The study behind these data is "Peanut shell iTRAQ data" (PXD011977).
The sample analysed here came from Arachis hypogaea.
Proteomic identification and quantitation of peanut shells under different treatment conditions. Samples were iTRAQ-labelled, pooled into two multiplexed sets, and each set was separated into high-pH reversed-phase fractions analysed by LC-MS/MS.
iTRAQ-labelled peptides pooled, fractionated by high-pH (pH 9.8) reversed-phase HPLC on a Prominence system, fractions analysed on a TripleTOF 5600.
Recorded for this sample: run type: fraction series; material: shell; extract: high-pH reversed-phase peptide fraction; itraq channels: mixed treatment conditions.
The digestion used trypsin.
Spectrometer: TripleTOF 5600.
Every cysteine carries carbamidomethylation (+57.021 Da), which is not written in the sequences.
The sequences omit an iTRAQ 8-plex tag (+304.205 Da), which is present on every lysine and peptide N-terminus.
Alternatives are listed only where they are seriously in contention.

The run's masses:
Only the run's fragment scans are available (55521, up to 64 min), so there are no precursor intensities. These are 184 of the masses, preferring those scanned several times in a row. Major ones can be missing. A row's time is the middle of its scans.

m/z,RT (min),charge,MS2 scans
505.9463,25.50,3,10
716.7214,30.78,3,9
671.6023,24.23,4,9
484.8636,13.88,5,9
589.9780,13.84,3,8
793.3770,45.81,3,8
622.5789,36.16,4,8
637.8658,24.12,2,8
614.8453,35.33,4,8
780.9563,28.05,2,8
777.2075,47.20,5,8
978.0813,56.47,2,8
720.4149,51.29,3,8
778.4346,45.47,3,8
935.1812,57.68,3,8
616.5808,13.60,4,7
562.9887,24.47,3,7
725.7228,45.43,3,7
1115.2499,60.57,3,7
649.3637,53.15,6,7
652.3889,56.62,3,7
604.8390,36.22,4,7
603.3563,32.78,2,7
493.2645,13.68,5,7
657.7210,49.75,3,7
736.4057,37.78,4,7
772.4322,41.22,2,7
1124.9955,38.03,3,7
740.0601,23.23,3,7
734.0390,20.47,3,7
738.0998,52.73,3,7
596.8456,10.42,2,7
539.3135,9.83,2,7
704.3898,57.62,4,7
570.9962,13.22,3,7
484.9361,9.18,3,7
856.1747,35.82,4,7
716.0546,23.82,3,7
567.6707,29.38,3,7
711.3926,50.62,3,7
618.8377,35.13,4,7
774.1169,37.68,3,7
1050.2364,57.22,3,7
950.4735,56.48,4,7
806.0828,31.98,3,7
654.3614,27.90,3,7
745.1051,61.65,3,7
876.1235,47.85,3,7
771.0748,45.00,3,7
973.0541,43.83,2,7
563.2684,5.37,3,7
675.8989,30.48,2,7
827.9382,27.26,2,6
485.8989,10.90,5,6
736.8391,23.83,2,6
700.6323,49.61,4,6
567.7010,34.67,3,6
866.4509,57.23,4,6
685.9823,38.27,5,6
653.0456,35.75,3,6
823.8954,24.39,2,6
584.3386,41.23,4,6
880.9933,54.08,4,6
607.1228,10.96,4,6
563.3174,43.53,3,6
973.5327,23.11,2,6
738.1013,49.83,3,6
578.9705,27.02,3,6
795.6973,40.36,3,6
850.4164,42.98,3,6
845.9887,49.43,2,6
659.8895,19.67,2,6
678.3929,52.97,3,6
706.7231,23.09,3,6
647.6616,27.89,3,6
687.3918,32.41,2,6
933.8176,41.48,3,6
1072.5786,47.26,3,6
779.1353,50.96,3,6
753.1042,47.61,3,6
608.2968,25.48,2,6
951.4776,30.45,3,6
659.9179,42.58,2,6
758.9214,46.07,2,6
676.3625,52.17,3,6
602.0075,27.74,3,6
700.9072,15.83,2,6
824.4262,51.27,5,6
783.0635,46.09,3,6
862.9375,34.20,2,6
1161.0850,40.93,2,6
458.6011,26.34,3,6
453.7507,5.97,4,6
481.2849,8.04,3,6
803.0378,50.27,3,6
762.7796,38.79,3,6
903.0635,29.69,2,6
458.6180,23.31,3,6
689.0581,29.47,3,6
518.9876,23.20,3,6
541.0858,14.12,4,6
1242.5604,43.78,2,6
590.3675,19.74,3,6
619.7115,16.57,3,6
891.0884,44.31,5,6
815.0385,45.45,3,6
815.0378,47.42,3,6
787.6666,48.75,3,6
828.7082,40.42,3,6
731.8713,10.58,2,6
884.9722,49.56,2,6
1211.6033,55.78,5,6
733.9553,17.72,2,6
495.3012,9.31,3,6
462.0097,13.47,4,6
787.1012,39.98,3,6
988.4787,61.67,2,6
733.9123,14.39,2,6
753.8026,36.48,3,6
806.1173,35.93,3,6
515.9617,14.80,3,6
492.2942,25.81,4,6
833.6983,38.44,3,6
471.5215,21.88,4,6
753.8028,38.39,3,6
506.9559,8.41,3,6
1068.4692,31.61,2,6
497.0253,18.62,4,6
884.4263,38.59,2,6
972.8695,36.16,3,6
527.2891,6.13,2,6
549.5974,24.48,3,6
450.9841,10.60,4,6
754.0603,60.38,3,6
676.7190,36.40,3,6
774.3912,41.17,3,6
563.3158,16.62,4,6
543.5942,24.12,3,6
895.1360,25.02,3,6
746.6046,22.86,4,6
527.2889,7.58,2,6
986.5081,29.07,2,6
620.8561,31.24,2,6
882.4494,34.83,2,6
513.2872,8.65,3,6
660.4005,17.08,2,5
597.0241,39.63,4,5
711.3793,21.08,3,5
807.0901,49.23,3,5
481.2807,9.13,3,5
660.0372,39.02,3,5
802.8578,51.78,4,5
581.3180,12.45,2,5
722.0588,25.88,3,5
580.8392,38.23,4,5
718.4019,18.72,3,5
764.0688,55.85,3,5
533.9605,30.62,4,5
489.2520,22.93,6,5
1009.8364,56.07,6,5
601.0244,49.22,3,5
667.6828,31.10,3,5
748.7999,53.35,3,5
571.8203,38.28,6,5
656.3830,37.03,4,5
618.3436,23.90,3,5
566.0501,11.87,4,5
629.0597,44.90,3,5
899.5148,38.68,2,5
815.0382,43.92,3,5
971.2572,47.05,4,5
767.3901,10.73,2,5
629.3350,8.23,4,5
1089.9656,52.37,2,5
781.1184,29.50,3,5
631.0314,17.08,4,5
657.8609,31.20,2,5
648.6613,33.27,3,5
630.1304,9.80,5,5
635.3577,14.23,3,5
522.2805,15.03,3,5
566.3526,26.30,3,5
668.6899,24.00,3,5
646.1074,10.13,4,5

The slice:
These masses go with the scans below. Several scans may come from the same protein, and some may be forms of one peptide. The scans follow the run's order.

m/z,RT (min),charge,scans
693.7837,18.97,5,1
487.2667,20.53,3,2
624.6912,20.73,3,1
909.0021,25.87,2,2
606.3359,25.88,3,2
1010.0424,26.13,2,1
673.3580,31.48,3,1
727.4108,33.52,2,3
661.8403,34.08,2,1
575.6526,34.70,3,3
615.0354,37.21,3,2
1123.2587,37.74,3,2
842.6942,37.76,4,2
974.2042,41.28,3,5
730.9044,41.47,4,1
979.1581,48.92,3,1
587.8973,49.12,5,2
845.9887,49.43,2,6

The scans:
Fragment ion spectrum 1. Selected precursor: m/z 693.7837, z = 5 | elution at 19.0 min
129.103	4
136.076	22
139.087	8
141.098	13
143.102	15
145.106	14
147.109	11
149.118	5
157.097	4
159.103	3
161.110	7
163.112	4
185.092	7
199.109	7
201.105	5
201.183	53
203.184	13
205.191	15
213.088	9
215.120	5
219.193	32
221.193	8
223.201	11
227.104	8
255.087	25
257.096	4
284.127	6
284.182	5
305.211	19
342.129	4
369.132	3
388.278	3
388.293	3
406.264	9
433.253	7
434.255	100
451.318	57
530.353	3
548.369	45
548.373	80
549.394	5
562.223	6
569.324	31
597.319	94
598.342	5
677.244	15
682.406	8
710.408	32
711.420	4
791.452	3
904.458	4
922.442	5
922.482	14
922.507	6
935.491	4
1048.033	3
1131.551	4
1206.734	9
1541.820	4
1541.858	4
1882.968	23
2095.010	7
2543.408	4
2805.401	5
Identified fragments: 451.32: y1+ +K, 548.37: y2+ +P, 2543.41: y14+, 434.26: b1+ +E, 597.32: b2+ +Y, 710.41: b3+ +I, 922.48: b5+ +PD, 935.49: b16+++, 406.26: a1+, 569.32: a2+, 682.41: a3+, 185.09: internal PD-CO, 199.11: internal PE-CO, 213.09: internal PD, 227.10: internal PE, 284.13: internal PEG, 342.13: internal DPE, 677.24: internal PEGYDD, 1206.73: internal PEDKK, 136.08: immonium Y, 305.21: tag ion
Hits:
* EYIPDPEDKKPEGYDDIPK	strong, 90%

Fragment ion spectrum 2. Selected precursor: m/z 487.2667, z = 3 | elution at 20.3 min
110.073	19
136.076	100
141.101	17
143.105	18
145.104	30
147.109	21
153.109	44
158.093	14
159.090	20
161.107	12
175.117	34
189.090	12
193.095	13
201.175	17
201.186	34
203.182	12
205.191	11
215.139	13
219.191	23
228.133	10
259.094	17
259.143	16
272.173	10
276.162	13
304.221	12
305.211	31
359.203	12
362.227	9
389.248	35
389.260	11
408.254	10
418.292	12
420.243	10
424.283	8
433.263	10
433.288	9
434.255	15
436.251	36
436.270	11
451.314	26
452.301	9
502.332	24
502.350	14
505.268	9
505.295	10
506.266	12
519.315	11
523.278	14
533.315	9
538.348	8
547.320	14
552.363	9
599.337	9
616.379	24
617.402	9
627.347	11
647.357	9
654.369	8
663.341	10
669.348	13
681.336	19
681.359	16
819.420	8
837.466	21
Identified fragments: 175.12: y1+ +R, 276.16: y2+ +T, 389.25: y3+ +L, 502.33: y4+ +I, 616.38: y5+ +N, 436.25: b1+ +M, 523.28: b2+ +S, 681.36: b4+ +TG, 158.09: y1-NH3+, 259.14: y2-NH3+, 599.34: y5-NH3+, 819.42: y7-NH3+, 505.27: b2-H2O+, 663.34: b4-H2O+, 408.25: a1+, 136.08: immonium Y, 305.21: tag ion
Hits:
* MSTGYNILTR	very strong, 99%

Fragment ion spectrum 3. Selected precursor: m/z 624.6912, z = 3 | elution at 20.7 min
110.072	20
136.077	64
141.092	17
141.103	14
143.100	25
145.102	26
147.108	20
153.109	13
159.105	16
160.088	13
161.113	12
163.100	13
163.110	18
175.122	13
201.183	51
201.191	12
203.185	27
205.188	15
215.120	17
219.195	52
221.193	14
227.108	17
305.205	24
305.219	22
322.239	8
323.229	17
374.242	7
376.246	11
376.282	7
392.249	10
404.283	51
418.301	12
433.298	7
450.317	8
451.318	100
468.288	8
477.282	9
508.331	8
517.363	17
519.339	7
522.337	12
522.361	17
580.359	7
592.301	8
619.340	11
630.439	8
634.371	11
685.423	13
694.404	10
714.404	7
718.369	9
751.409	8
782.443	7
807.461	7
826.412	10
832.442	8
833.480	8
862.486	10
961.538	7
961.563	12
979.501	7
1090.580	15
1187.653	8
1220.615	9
Identified fragments: 451.32: y1+ +K, 522.36: y2+ +A, 685.42: y3+ +Y, 404.28: b1+ +V, 517.36: b2+ +L, 630.44: b3+ +L, 961.56: b6+ +TDD, 1187.65: b8+ +PE, 376.28: a1+, 136.08: immonium Y
Hits:
* VLLTDDPEYAK	very strong, 99%

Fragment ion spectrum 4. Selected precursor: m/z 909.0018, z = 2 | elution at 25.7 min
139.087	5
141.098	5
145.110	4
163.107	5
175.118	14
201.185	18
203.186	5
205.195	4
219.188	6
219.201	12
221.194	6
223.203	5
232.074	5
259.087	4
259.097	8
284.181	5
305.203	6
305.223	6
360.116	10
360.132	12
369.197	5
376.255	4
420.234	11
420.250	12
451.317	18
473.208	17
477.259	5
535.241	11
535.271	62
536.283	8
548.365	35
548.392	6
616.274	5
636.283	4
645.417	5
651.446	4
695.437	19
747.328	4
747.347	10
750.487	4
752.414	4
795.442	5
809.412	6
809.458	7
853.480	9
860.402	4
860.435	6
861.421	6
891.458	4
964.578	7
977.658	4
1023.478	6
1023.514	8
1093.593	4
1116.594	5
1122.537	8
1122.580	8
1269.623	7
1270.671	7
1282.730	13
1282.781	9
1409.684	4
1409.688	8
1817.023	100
Identified fragments: 451.32: y1+ +K, 548.37: y2+ +P, 695.44: y3+ +F, 1282.73: y8+, 420.23: b1+ +D, 535.27: b2+ +D, 747.35: b4+ +PD, 860.44: b5+ +L, 1023.48: b6+ +Y, 1122.58: b7+ +V, 1269.62: b8+ +F
Hits:
* DDPDLYVFPK	very strong, 99%

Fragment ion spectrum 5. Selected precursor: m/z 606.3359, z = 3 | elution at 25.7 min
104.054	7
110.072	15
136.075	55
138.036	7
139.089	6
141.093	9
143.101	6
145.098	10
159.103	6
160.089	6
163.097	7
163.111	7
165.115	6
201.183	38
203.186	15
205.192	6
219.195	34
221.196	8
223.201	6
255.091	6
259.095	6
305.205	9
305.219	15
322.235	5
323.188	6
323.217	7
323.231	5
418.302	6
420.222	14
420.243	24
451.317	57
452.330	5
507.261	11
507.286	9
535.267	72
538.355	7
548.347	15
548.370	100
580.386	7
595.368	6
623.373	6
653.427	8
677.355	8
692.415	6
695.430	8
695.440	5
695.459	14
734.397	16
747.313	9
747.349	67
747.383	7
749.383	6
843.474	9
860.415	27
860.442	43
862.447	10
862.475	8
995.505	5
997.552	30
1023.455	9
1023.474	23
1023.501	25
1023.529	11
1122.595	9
Same neutral mass as scan 4, in a different charge state and at about the same time. Shared peaks include that scan's b1+, b2+, b4+, b5+, b6+, y1+, y2+ and y3+.
Identified fragments: 451.32: y1+ +K, 548.37: y2+ +P, 695.44: y3+ +F, 420.24: b1+ +D, 535.27: b2+ +D, 747.35: b4+ +PD, 860.44: b5+ +L, 1023.50: b6+ +Y, 995.51: a6+, 507.26: internal YVFP, 136.08: immonium Y
Hits:
* DDPDLYVFPK	very strong, 99%

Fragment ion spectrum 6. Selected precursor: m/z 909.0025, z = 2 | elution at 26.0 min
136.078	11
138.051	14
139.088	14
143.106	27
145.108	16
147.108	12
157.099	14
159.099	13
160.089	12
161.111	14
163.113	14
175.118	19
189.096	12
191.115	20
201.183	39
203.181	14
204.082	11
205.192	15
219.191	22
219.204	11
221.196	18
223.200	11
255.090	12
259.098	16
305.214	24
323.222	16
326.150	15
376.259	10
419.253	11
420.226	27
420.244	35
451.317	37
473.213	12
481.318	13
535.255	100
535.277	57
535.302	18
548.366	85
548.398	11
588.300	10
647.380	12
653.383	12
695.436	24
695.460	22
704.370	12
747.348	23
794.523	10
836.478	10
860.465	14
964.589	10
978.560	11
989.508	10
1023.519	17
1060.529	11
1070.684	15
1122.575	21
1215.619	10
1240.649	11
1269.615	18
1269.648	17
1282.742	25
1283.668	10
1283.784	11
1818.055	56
The same precursor as scan 4 and at about the same time. Shared peaks include scan 4's b1+, b4+, b7+, b8+, y1+, y2+, y3+ and y8+.
Identified fragments: 451.32: y1+ +K, 548.37: y2+ +P, 695.44: y3+ +F, 794.52: y4+ +V, 1282.74: y8+, 420.24: b1+ +D, 747.35: b4+ +DPD, 1122.58: b7+ +LYV, 1269.62: b8+ +F, 136.08: immonium Y, 305.21: tag ion
Hits:
* DDPDLYVFPK	very strong, 99%

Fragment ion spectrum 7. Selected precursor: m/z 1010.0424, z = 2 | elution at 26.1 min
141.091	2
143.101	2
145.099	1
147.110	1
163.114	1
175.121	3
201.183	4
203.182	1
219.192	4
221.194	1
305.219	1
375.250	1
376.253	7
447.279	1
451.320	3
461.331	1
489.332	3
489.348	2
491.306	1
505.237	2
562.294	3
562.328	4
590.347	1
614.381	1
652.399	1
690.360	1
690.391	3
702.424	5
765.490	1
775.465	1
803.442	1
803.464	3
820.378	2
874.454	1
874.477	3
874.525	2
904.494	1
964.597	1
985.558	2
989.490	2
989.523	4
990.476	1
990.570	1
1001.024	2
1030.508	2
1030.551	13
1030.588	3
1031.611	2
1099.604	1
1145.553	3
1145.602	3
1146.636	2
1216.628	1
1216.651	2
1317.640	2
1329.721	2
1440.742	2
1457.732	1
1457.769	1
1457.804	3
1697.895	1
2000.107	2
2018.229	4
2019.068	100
Identified fragments: 175.12: y1+ +R, 702.42: y6+, 874.45: y8+ +GD, 1030.55: y10+ +GV, 1216.63: y12+ +AN(+0.98), 1329.72: y13+ +L, 1457.77: y14+ +Q, 376.25: b1+ +A, 447.28: b2+ +A, 690.36: b4+ +DQ, 803.46: b5+ +L, 874.48: b6+ +A, 989.52: b7+ +N(+0.98), 1145.60: b9+ +GV, 1317.64: b11+ +GD, 1440.74: y14-NH3+, 775.47: a5+, 1001.02: p-H2O++, 2019.07: p+
Hits:
* AADQLAN(+0.98)GVGDIVISDR	very strong, 98%

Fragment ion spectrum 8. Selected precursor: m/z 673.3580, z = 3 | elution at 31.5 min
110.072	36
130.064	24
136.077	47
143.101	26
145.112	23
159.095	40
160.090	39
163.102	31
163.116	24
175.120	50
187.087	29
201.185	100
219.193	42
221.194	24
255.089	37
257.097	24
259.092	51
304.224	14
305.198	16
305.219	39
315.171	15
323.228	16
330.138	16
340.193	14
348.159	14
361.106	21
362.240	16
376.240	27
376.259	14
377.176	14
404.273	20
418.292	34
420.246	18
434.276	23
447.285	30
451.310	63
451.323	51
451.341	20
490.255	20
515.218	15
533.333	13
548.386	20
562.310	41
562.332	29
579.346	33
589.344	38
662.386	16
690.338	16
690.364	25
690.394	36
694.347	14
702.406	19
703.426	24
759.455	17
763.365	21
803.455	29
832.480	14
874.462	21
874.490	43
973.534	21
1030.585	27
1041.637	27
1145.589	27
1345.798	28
Compared with scan 7, the neutral mass is about 1.02 Da lighter. Recurring here: that scan's b2+, b4+, b5+, b6+, y1+ and y8+.
Identified fragments: 175.12: y1+ +R, 377.18: y3+ +SD, 490.26: y4+ +I, 702.41: y6+ +IV, 874.46: y8+ +GD, 973.53: y9+ +V, 447.29: b2+ +AA, 562.31: b3+ +D, 690.36: b4+ +Q, 803.46: b5+ +L, 874.49: b6+ +A
Hits:
* AADQLANGVGDIVISDR	strong, 90%

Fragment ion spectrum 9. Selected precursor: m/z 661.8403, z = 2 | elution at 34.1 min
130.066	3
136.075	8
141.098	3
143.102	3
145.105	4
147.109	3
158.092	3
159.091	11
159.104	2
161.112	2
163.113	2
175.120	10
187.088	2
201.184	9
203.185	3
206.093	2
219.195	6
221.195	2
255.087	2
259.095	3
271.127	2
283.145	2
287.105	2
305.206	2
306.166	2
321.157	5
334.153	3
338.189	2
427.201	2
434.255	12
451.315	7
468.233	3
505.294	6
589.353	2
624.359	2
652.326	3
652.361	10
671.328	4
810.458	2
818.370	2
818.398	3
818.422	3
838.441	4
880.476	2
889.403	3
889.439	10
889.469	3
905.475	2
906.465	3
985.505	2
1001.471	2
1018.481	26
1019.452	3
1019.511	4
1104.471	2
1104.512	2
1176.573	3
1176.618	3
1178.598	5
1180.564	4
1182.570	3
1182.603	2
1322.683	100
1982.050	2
Identified fragments: 175.12: y1+ +R, 671.33: y4+ +WFY, 818.40: y5+ +F, 889.44: y6+ +A, 434.26: b1+ +E, 505.29: b2+ +A, 652.36: b3+ +F, 838.44: b4+ +W, 985.51: b5+ +F, 158.09: y1-NH3+, 321.16: y2-NH3+, 468.23: y3-NH3+, 624.36: a3+, 1322.68: p+, 136.08: immonium Y, 159.09: immonium W
Hits:
* EAFWFYR	strong, 90%

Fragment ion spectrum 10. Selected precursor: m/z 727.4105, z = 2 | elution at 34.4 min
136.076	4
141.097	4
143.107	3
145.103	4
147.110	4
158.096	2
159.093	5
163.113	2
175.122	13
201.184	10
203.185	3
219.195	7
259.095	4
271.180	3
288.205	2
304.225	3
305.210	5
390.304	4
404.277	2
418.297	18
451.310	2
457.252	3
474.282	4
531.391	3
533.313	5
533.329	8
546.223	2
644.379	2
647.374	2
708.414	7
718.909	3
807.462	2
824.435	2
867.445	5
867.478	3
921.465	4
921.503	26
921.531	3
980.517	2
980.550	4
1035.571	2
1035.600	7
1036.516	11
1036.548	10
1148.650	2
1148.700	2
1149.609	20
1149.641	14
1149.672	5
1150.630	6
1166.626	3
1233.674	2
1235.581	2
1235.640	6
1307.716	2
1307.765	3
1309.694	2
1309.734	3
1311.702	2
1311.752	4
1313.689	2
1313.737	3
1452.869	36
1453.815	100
Identified fragments: 175.12: y1+ +R, 288.21: y2+ +L, 474.28: y3+ +W, 644.38: y5+ +GI, 807.46: y6+ +Y, 921.50: y7+ +N, 1036.52: y8+ +N(+0.98), 418.30: b1+ +I, 533.33: b2+ +N(+0.98), 647.37: b3+ +N, 867.45: b5+ +YG, 980.55: b6+ +I, 1166.63: b7+ +W, 158.10: y1-NH3+, 271.18: y2-NH3+, 457.25: y3-NH3+, 1149.61: b7-NH3+, 390.30: a1+, 718.91: p-NH3++, 1453.82: p+, 136.08: immonium Y, 159.09: immonium W
Hits:
* IN(+0.98)NYGIWLR	very strong, 99%

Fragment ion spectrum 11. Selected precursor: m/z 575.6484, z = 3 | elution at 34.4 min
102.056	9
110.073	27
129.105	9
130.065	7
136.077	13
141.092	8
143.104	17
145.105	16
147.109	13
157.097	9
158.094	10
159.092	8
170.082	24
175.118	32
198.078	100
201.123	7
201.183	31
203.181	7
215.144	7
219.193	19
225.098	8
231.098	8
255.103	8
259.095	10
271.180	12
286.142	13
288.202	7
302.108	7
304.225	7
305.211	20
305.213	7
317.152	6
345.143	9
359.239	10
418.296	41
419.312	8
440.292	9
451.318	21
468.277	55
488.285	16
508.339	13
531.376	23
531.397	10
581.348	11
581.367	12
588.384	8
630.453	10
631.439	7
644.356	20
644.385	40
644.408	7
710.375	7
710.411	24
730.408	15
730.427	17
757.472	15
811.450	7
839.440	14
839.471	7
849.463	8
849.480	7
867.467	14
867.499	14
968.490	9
Identified fragments: 175.12: y1+ +R, 288.20: y2+ +L, 359.24: y3+ +A, 488.29: y4+ +E, 644.39: y6+ +GV, 468.28: b1+ +Y, 581.37: b2+ +L, 710.41: b3+ +E, 839.44: b4+ +E, 968.49: b5+ +E, 158.09: y1-NH3+, 271.18: y2-NH3+, 811.45: a4+, 286.14: internal GVE, 102.06: immonium E, 136.08: immonium Y, 305.21: tag ion
Hits:
* YLEEELGVEALR	very strong, 99%

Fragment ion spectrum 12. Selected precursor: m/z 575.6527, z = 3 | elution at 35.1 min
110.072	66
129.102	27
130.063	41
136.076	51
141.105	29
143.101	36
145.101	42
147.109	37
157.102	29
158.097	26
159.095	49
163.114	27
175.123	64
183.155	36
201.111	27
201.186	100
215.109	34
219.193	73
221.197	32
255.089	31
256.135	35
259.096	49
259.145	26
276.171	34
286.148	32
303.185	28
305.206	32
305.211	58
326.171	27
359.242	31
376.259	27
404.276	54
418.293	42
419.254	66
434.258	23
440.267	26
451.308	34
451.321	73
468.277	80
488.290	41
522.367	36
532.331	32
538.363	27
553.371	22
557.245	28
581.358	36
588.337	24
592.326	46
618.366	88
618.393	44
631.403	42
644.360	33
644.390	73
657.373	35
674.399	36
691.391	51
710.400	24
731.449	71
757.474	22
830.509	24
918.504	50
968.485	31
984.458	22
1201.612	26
Same precursor as scan 11. Recurring here: that scan's b1+, b2+, b3+, b5+, y3+ and y4+.
Identified fragments: 359.24: y3+ +ALR, 488.29: y4+ +E, 644.36: y6+ +GV, 468.28: b1+ +Y, 581.36: b2+ +L, 710.40: b3+ +E, 968.49: b5+ +EE, 553.37: a2+, 136.08: immonium Y, 305.21: tag ion
Hits:
* YLEEELGVEALR	strong, 90%

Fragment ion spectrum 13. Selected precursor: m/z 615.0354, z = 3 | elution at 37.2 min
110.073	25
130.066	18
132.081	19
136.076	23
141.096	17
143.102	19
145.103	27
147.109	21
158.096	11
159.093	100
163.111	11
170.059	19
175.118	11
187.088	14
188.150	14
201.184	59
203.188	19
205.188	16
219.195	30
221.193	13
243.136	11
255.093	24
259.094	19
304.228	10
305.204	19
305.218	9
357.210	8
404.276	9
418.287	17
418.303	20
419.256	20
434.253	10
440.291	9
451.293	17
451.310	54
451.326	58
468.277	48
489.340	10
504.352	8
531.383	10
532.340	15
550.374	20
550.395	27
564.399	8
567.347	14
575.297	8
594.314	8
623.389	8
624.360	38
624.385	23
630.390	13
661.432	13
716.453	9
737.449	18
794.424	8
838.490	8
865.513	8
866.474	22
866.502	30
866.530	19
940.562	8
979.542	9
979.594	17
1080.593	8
Identified fragments: 451.33: y1+ +K, 550.40: y2+ +V, 468.28: b1+ +Y, 567.35: b2+ +V, 624.36: b3+ +G, 737.45: b4+ +I, 866.50: b5+ +E, 979.59: b6+ +L, 661.43: y3-NH3+, 440.29: a1+, 136.08: immonium Y, 159.09: immonium W
Hits:
* YVGIELWQVK	very strong, 99%

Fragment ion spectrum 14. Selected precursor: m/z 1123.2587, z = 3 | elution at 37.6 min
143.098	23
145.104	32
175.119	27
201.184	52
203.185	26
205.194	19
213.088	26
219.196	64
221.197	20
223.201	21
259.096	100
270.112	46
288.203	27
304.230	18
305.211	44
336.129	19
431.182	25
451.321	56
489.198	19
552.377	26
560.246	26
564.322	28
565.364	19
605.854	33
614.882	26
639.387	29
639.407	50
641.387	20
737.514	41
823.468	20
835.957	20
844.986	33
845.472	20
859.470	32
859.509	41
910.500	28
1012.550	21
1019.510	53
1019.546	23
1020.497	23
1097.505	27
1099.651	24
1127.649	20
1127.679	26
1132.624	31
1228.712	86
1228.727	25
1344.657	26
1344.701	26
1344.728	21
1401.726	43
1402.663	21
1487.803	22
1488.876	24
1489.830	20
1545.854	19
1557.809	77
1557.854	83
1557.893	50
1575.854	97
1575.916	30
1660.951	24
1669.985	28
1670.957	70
Identified fragments: 451.32: y1+ +K, 639.41: y3+ +ST, 859.47: y5+ +GY, 1019.51: y6+ +C, 1344.66: y9+ +PDI, 1401.73: y10+ +G, 737.51: b1+ +K, 1127.68: b5+, 1228.71: b6+ +T, 1575.85: b9+ +PYS, 844.99: b10++ +I, 910.50: b11++ +M, 1012.55: b13++ +FG, 605.85: b6-H2O++, 1557.85: b9-H2O+, 1670.96: b10-H2O+, 835.96: b10-H2O++, 305.21: tag ion
Hits:
* KFGGETPYSIMFGPDICGYSTK	very strong, 99%

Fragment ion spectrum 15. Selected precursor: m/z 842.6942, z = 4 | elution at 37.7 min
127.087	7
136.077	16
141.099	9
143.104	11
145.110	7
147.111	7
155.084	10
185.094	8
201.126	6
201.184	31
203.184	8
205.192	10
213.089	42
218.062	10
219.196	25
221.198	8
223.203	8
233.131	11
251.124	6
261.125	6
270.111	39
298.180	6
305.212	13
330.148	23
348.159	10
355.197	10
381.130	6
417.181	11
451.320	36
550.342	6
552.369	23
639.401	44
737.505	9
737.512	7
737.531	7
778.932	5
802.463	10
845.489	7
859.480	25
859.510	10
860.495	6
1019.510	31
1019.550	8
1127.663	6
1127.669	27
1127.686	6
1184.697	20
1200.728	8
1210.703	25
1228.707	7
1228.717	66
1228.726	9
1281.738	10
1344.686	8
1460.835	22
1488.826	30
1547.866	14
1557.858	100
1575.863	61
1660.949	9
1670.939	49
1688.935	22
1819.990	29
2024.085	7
Same neutral mass as scan 14, in a different charge state and at about the same time. The peaks in common include that scan's b5+, b6+, b9+, y1+, y3+, y5+, y6+ and y9+.
Identified fragments: 451.32: y1+ +K, 552.37: y2+ +T, 639.40: y3+ +S, 802.46: y4+ +Y, 859.48: y5+ +G, 1019.51: y6+ +C, 1344.69: y9+ +PDI, 737.51: b1+ +K, 1127.67: b5+, 1228.72: b6+ +T, 1488.83: b8+ +PY, 1575.86: b9+ +S, 1688.94: b10+ +I, 1819.99: b11+ +M, 2024.09: b13+ +FG, 1210.70: b6-H2O+, 1557.86: b9-H2O+, 1670.94: b10-H2O+, 1200.73: a6+, 1460.84: a8+, 1547.87: a9+, 1660.95: a10+, 127.09: internal GP-CO, 155.08: internal GP, 185.09: internal PD-CO, 201.13: internal SI, 213.09: internal PD, 233.13: internal PY-CO, 261.13: internal PY, 270.11: internal GPD, 330.15: internal PYS-H2O, 348.16: internal PYS, 417.18: internal FGPD, 136.08: immonium Y, 305.21: tag ion
Hits:
* KFGGETPYSIMFGPDICGYSTK	very strong, 99%

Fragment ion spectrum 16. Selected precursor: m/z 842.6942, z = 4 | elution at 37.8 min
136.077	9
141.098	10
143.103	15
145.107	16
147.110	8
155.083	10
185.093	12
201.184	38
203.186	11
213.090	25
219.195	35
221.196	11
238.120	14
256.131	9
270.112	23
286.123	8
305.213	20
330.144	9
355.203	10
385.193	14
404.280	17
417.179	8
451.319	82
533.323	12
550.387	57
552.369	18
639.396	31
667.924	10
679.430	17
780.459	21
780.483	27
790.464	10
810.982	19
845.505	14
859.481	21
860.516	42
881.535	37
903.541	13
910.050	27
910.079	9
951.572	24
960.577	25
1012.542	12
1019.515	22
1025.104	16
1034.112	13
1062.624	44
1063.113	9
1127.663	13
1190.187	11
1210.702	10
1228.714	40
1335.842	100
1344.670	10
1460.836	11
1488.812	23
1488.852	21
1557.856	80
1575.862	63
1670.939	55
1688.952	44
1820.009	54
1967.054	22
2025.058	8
The same precursor as scan 15 and at about the same time. Shared peaks include scan 15's b10+, b11+, y1+, y2+, y3+, y5+, y6+ and y9+.
Identified fragments: 451.32: y1+ +K, 552.37: y2+ +T, 639.40: y3+ +S, 859.48: y5+ +GY, 1019.52: y6+ +C, 1344.67: y9+ +PDI, 1127.66: b5+, 1228.71: b6+ +T, 1488.81: b8+ +PY, 1575.86: b9+ +S, 1688.95: b10+ +I, 1820.01: b11+ +M, 1967.05: b12+ +F, 1012.54: b13++ +G, 1210.70: b6-H2O+, 1557.86: b9-H2O+, 1670.94: b10-H2O+, 1460.84: a8+, 417.18: internal FGPD, 136.08: immonium Y, 305.21: tag ion
Hits:
* KFGGETPYSIMFGPDICGYSTK	very strong, 99%

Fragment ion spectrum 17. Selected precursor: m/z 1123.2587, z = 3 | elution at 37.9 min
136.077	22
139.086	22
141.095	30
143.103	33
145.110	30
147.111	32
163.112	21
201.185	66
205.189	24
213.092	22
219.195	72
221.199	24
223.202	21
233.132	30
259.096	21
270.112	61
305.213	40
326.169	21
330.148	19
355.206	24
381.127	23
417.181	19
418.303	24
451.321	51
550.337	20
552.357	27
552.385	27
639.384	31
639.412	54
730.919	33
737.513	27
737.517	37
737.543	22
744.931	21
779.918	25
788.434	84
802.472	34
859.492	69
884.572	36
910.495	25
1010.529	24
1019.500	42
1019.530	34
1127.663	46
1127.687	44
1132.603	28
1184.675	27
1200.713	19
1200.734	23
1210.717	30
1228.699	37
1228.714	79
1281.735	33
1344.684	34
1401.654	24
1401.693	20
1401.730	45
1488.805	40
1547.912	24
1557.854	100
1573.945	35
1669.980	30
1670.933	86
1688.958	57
Same precursor as scan 14 and at about the same time. The peaks in common include that scan's b1+, b5+, b6+, b11++, y1+, y6+ and y9+.
Identified fragments: 451.32: y1+ +K, 552.36: y2+ +T, 802.47: y4+ +YS, 859.49: y5+ +G, 1019.50: y6+ +C, 1132.60: y7+ +I, 1344.68: y9+ +PD, 1401.69: y10+ +G, 737.51: b1+ +K, 884.57: b2+ +F, 1127.66: b5+ +GGE, 1228.71: b6+ +T, 1488.81: b8+ +PY, 744.93: b8++, 788.43: b9++ +S, 1688.96: b10+ +I, 910.50: b11++ +M, 1210.72: b6-H2O+, 1557.85: b9-H2O+, 779.92: b9-NH3++, 1670.93: b10-H2O+, 1200.71: a6+, 326.17: internal PDI, 136.08: immonium Y, 305.21: tag ion
Hits:
* KFGGETPYSIMFGPDICGYSTK	very strong, 99%

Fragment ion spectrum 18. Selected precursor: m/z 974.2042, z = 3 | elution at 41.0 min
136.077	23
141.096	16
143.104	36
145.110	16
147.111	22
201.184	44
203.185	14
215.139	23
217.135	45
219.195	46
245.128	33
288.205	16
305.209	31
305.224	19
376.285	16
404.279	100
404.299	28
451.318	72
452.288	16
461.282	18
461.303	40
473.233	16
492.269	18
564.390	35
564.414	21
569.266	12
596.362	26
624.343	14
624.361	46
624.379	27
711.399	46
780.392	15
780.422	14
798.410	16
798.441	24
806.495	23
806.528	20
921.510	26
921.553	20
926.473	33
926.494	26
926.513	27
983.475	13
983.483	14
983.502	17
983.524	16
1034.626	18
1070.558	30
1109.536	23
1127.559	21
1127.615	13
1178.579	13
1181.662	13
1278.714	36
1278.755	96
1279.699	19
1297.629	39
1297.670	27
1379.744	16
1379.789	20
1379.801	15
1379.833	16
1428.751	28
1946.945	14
Identified fragments: 451.32: y1+ +K, 806.50: y4+ +NQL, 1034.63: y6+ +LD, 1181.66: y7+ +F, 1278.76: y8+ +P, 1379.79: y9+ +T, 404.28: b1+ +V, 461.30: b2+ +G, 624.36: b3+ +Y, 711.40: b4+ +S, 798.44: b5+ +S, 926.49: b6+ +Q, 983.50: b7+ +G, 1070.56: b8+ +S, 1127.56: b9+ +G, 1428.75: b12+ +STL, 780.42: b5-H2O+, 1109.54: b9-H2O+, 1297.63: b11-H2O+, 376.29: a1+, 596.36: a3+, 215.14: internal TL, 217.14: internal PF-CO, 245.13: internal PF, 136.08: immonium Y
Hits:
* VGYSSQGSGSTLITPFLDNQLK	very strong, 99%

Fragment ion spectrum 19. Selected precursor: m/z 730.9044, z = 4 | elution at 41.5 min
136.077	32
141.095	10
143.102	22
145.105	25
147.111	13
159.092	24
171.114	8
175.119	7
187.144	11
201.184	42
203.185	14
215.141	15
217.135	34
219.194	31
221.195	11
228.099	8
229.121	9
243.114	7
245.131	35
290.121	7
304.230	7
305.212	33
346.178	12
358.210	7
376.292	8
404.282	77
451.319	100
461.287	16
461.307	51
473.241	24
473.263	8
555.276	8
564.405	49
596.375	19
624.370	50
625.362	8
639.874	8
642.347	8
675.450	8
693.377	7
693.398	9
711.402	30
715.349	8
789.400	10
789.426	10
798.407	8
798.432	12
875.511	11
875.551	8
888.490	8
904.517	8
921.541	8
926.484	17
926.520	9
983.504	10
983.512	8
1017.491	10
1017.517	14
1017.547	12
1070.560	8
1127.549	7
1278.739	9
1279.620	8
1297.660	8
Same neutral mass as scan 18, in a different charge state and at about the same time. The peaks in common include scan 18's b3+, b4+, b5+, b6+, b7+, b8+, y1+ and y8+.
Identified fragments: 451.32: y1+ +K, 564.41: y2+ +L, 921.54: y5+ +DNQ, 1278.74: y8+ +PFL, 639.87: y8++, 404.28: b1+ +V, 461.31: b2+ +G, 624.37: b3+ +Y, 711.40: b4+ +S, 798.43: b5+ +S, 926.48: b6+ +Q, 983.51: b7+ +G, 1070.56: b8+ +S, 904.52: y5-NH3+, 376.29: a1+, 596.38: a3+, 187.14: internal TL-CO, 215.14: internal TL, 217.14: internal PF-CO, 229.12: internal LD, 245.13: internal PF, 346.18: internal TPF, 473.24: internal PFLD, 136.08: immonium Y, 305.21: tag ion
Hits:
* VGYSSQGSGSTLITPFLDNQLK	very strong, 99%

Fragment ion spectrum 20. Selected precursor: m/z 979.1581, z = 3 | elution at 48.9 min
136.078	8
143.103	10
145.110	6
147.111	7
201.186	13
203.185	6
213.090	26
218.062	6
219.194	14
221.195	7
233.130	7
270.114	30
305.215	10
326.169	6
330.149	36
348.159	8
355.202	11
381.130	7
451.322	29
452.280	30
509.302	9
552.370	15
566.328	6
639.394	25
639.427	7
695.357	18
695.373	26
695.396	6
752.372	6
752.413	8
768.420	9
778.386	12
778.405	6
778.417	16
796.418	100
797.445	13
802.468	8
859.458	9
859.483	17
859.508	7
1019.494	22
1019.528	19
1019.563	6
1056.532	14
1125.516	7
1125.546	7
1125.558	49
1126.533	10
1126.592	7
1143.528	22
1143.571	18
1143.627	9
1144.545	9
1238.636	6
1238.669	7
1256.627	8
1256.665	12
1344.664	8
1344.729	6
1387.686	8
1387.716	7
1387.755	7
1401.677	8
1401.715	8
Against scan 15, the neutral mass is about 432.30 Da lighter. Shared peaks include that scan's y1+, y2+, y3+, y4+, y5+, y6+ and y9+. Moved by the same mass: scan 15's b5+ to 695.37 (b4+ here), b6+ to 796.42 (b5+ here), b8+ to 1056.53 (b7+ here), b9+ to 1143.57 (b8+ here), b10+ to 1256.67 (b9+ here).
Identified fragments: 451.32: y1+ +K, 552.37: y2+ +T, 639.39: y3+ +S, 802.47: y4+ +Y, 859.48: y5+ +G, 1019.53: y6+ +C, 1344.66: y9+ +PDI, 1401.72: y10+ +G, 452.28: b1+ +F, 509.30: b2+ +G, 566.33: b3+ +G, 695.37: b4+ +E, 796.42: b5+ +T, 1056.53: b7+ +PY, 1143.57: b8+ +S, 1256.67: b9+ +I, 1387.69: b10+ +M, 778.41: b5-H2O+, 1125.55: b8-H2O+, 1238.64: b9-H2O+, 768.42: a5+, 213.09: internal PD, 218.06: internal CG, 330.15: internal PYS-H2O, 348.16: internal PYS, 136.08: immonium Y, 305.22: tag ion
Hits:
* FGGETPYSIMFGPDICGYSTK	very strong, 99%

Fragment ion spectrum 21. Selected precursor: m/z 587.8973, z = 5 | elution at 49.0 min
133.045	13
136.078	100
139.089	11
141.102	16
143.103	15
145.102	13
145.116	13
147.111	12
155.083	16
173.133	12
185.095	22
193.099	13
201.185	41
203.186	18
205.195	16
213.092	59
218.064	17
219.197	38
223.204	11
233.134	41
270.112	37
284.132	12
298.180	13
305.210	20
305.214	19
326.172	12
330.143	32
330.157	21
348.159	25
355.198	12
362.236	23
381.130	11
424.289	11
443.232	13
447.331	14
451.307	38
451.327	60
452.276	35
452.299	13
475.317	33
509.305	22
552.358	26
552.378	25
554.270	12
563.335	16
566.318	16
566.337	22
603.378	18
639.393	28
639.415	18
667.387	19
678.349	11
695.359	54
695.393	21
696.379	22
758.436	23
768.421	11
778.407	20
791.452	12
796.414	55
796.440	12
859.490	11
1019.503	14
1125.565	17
The same neutral mass as scan 20, at another charge and at about the same time. Shared peaks include that scan's b2+, b3+, b4+, b5+, y1+, y2+, y3+ and y5+.
Identified fragments: 451.33: y1+ +K, 552.36: y2+ +T, 639.39: y3+ +S, 859.49: y5+ +GY, 1019.50: y6+ +C, 452.28: b1+ +F, 509.31: b2+ +G, 566.32: b3+ +G, 695.36: b4+ +E, 796.41: b5+ +T, 778.41: b5-H2O+, 1125.57: b8-H2O+, 424.29: a1+, 136.08: immonium Y, 305.21: tag ion
Hits:
* FGGETPYSIMFGPDICGYSTK	very strong, 99%

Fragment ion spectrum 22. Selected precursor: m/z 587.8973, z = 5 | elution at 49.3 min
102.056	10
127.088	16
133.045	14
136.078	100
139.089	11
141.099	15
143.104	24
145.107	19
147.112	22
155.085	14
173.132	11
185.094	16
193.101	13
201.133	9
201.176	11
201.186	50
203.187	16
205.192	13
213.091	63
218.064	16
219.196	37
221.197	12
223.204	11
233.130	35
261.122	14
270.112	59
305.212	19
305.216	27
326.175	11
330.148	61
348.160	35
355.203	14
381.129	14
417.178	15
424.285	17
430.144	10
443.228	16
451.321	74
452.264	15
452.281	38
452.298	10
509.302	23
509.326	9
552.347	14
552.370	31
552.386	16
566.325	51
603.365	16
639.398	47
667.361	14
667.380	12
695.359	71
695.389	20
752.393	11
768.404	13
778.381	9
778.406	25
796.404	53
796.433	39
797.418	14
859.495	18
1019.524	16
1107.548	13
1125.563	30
Same precursor as scan 21 and at about the same time. Recurring here: that scan's b3+, b4+, b5+, y1+, y2+, y3+, y5+ and y6+.
Identified fragments: 451.32: y1+ +K, 552.37: y2+ +T, 639.40: y3+ +S, 859.50: y5+ +GY, 1019.52: y6+ +C, 452.28: b1+ +F, 509.30: b2+ +G, 566.33: b3+ +G, 695.36: b4+ +E, 796.40: b5+ +T, 778.41: b5-H2O+, 1125.56: b8-H2O+, 424.29: a1+, 417.18: internal FGPD, 102.06: immonium E, 133.05: immonium C(cam), 136.08: immonium Y, 305.21: tag ion
Hits:
* FGGETPYSIMFGPDICGYSTK	very strong, 99%

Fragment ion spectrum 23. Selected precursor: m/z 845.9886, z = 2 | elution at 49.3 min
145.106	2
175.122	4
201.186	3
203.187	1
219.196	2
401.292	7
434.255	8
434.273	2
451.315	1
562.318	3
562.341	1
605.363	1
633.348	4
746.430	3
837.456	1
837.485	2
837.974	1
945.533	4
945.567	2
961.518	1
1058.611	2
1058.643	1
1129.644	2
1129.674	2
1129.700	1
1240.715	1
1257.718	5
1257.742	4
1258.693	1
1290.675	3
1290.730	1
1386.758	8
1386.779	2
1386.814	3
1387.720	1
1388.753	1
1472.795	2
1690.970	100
Identified fragments: 175.12: y1+ +R, 401.29: y3+ +LL, 945.53: y8+, 1058.61: y9+ +I, 1129.64: y10+ +A, 1257.72: y11+ +Q, 434.26: b1+ +E, 562.32: b2+ +Q, 633.35: b3+ +A, 746.43: b4+ +I, 961.52: b6+ +TN, 1290.68: b9+ +LTD, 1386.76: b10-NH3+, 605.36: a3+, 837.49: p-NH3++
Hits:
* EQAITNLTDLLR	very strong, 99%

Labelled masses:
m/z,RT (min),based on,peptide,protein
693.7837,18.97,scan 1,EYIPDPEDKKPEGYDDIPK,Calreticulin (A0A445BKU9)
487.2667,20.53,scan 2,MSTGYNILTR,Proteasome subunit beta (A0A445E9A2)
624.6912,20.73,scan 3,VLLTDDPEYAK,Calreticulin (A0A445BKU9)
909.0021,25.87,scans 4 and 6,DDPDLYVFPK,Calreticulin (A0A445BKU9)
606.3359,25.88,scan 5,DDPDLYVFPK,Calreticulin (A0A445BKU9)
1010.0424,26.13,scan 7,AADQLAN(+0.98)GVGDIVISDR,ABC transporter domain-containing protein (A0A445BWK1)
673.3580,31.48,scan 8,AADQLANGVGDIVISDR,ABC transporter domain-containing protein (A0A445BWK1)
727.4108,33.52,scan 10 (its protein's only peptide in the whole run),IN(+0.98)NYGIWLR,Peptidase A1 domain-containing protein (A0A445C3U8) (rests on one peptide)
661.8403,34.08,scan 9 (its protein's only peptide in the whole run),EAFWFYR,EF-hand domain-containing protein (A0A445AEC3) (rests on one peptide)
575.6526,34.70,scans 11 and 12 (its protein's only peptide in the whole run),YLEEELGVEALR,D-lactate dehydrogenase (cytochrome) (A0A445CM21) (rests on one peptide)
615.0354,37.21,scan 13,YVGIELWQVK,Calreticulin (A0A445BKU9)
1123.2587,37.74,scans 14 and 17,KFGGETPYSIMFGPDICGYSTK,Calreticulin (A0A445BKU9)
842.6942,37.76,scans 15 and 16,KFGGETPYSIMFGPDICGYSTK,Calreticulin (A0A445BKU9)
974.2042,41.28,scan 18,VGYSSQGSGSTLITPFLDNQLK,Proteasome subunit beta (A0A445E9A2)
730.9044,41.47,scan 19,VGYSSQGSGSTLITPFLDNQLK,Proteasome subunit beta (A0A445E9A2)
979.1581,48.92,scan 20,FGGETPYSIMFGPDICGYSTK,Calreticulin (A0A445BKU9)
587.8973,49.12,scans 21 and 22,FGGETPYSIMFGPDICGYSTK,Calreticulin (A0A445BKU9)
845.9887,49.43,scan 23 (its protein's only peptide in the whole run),EQAITNLTDLLR,PCI domain-containing protein (A0A445B200) (rests on one peptide)

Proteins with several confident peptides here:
- Scans 1, 3, 4, 5, 6, 13, 14, 15, 16, 17, 20, 21 and 22: 6 peptides of Calreticulin (Ahy_A09g044816, A0A445BKU9). These scans cover residues 126-147, 228-246, 307-316, 319-328 and 336-346 of its 417 residues.
- Scans 2, 18 and 19: 2 peptides of Proteasome subunit beta (Ahy_A02g006243, A0A445E9A2). These scans cover residues 35-44 and 139-160 of its 223 residues.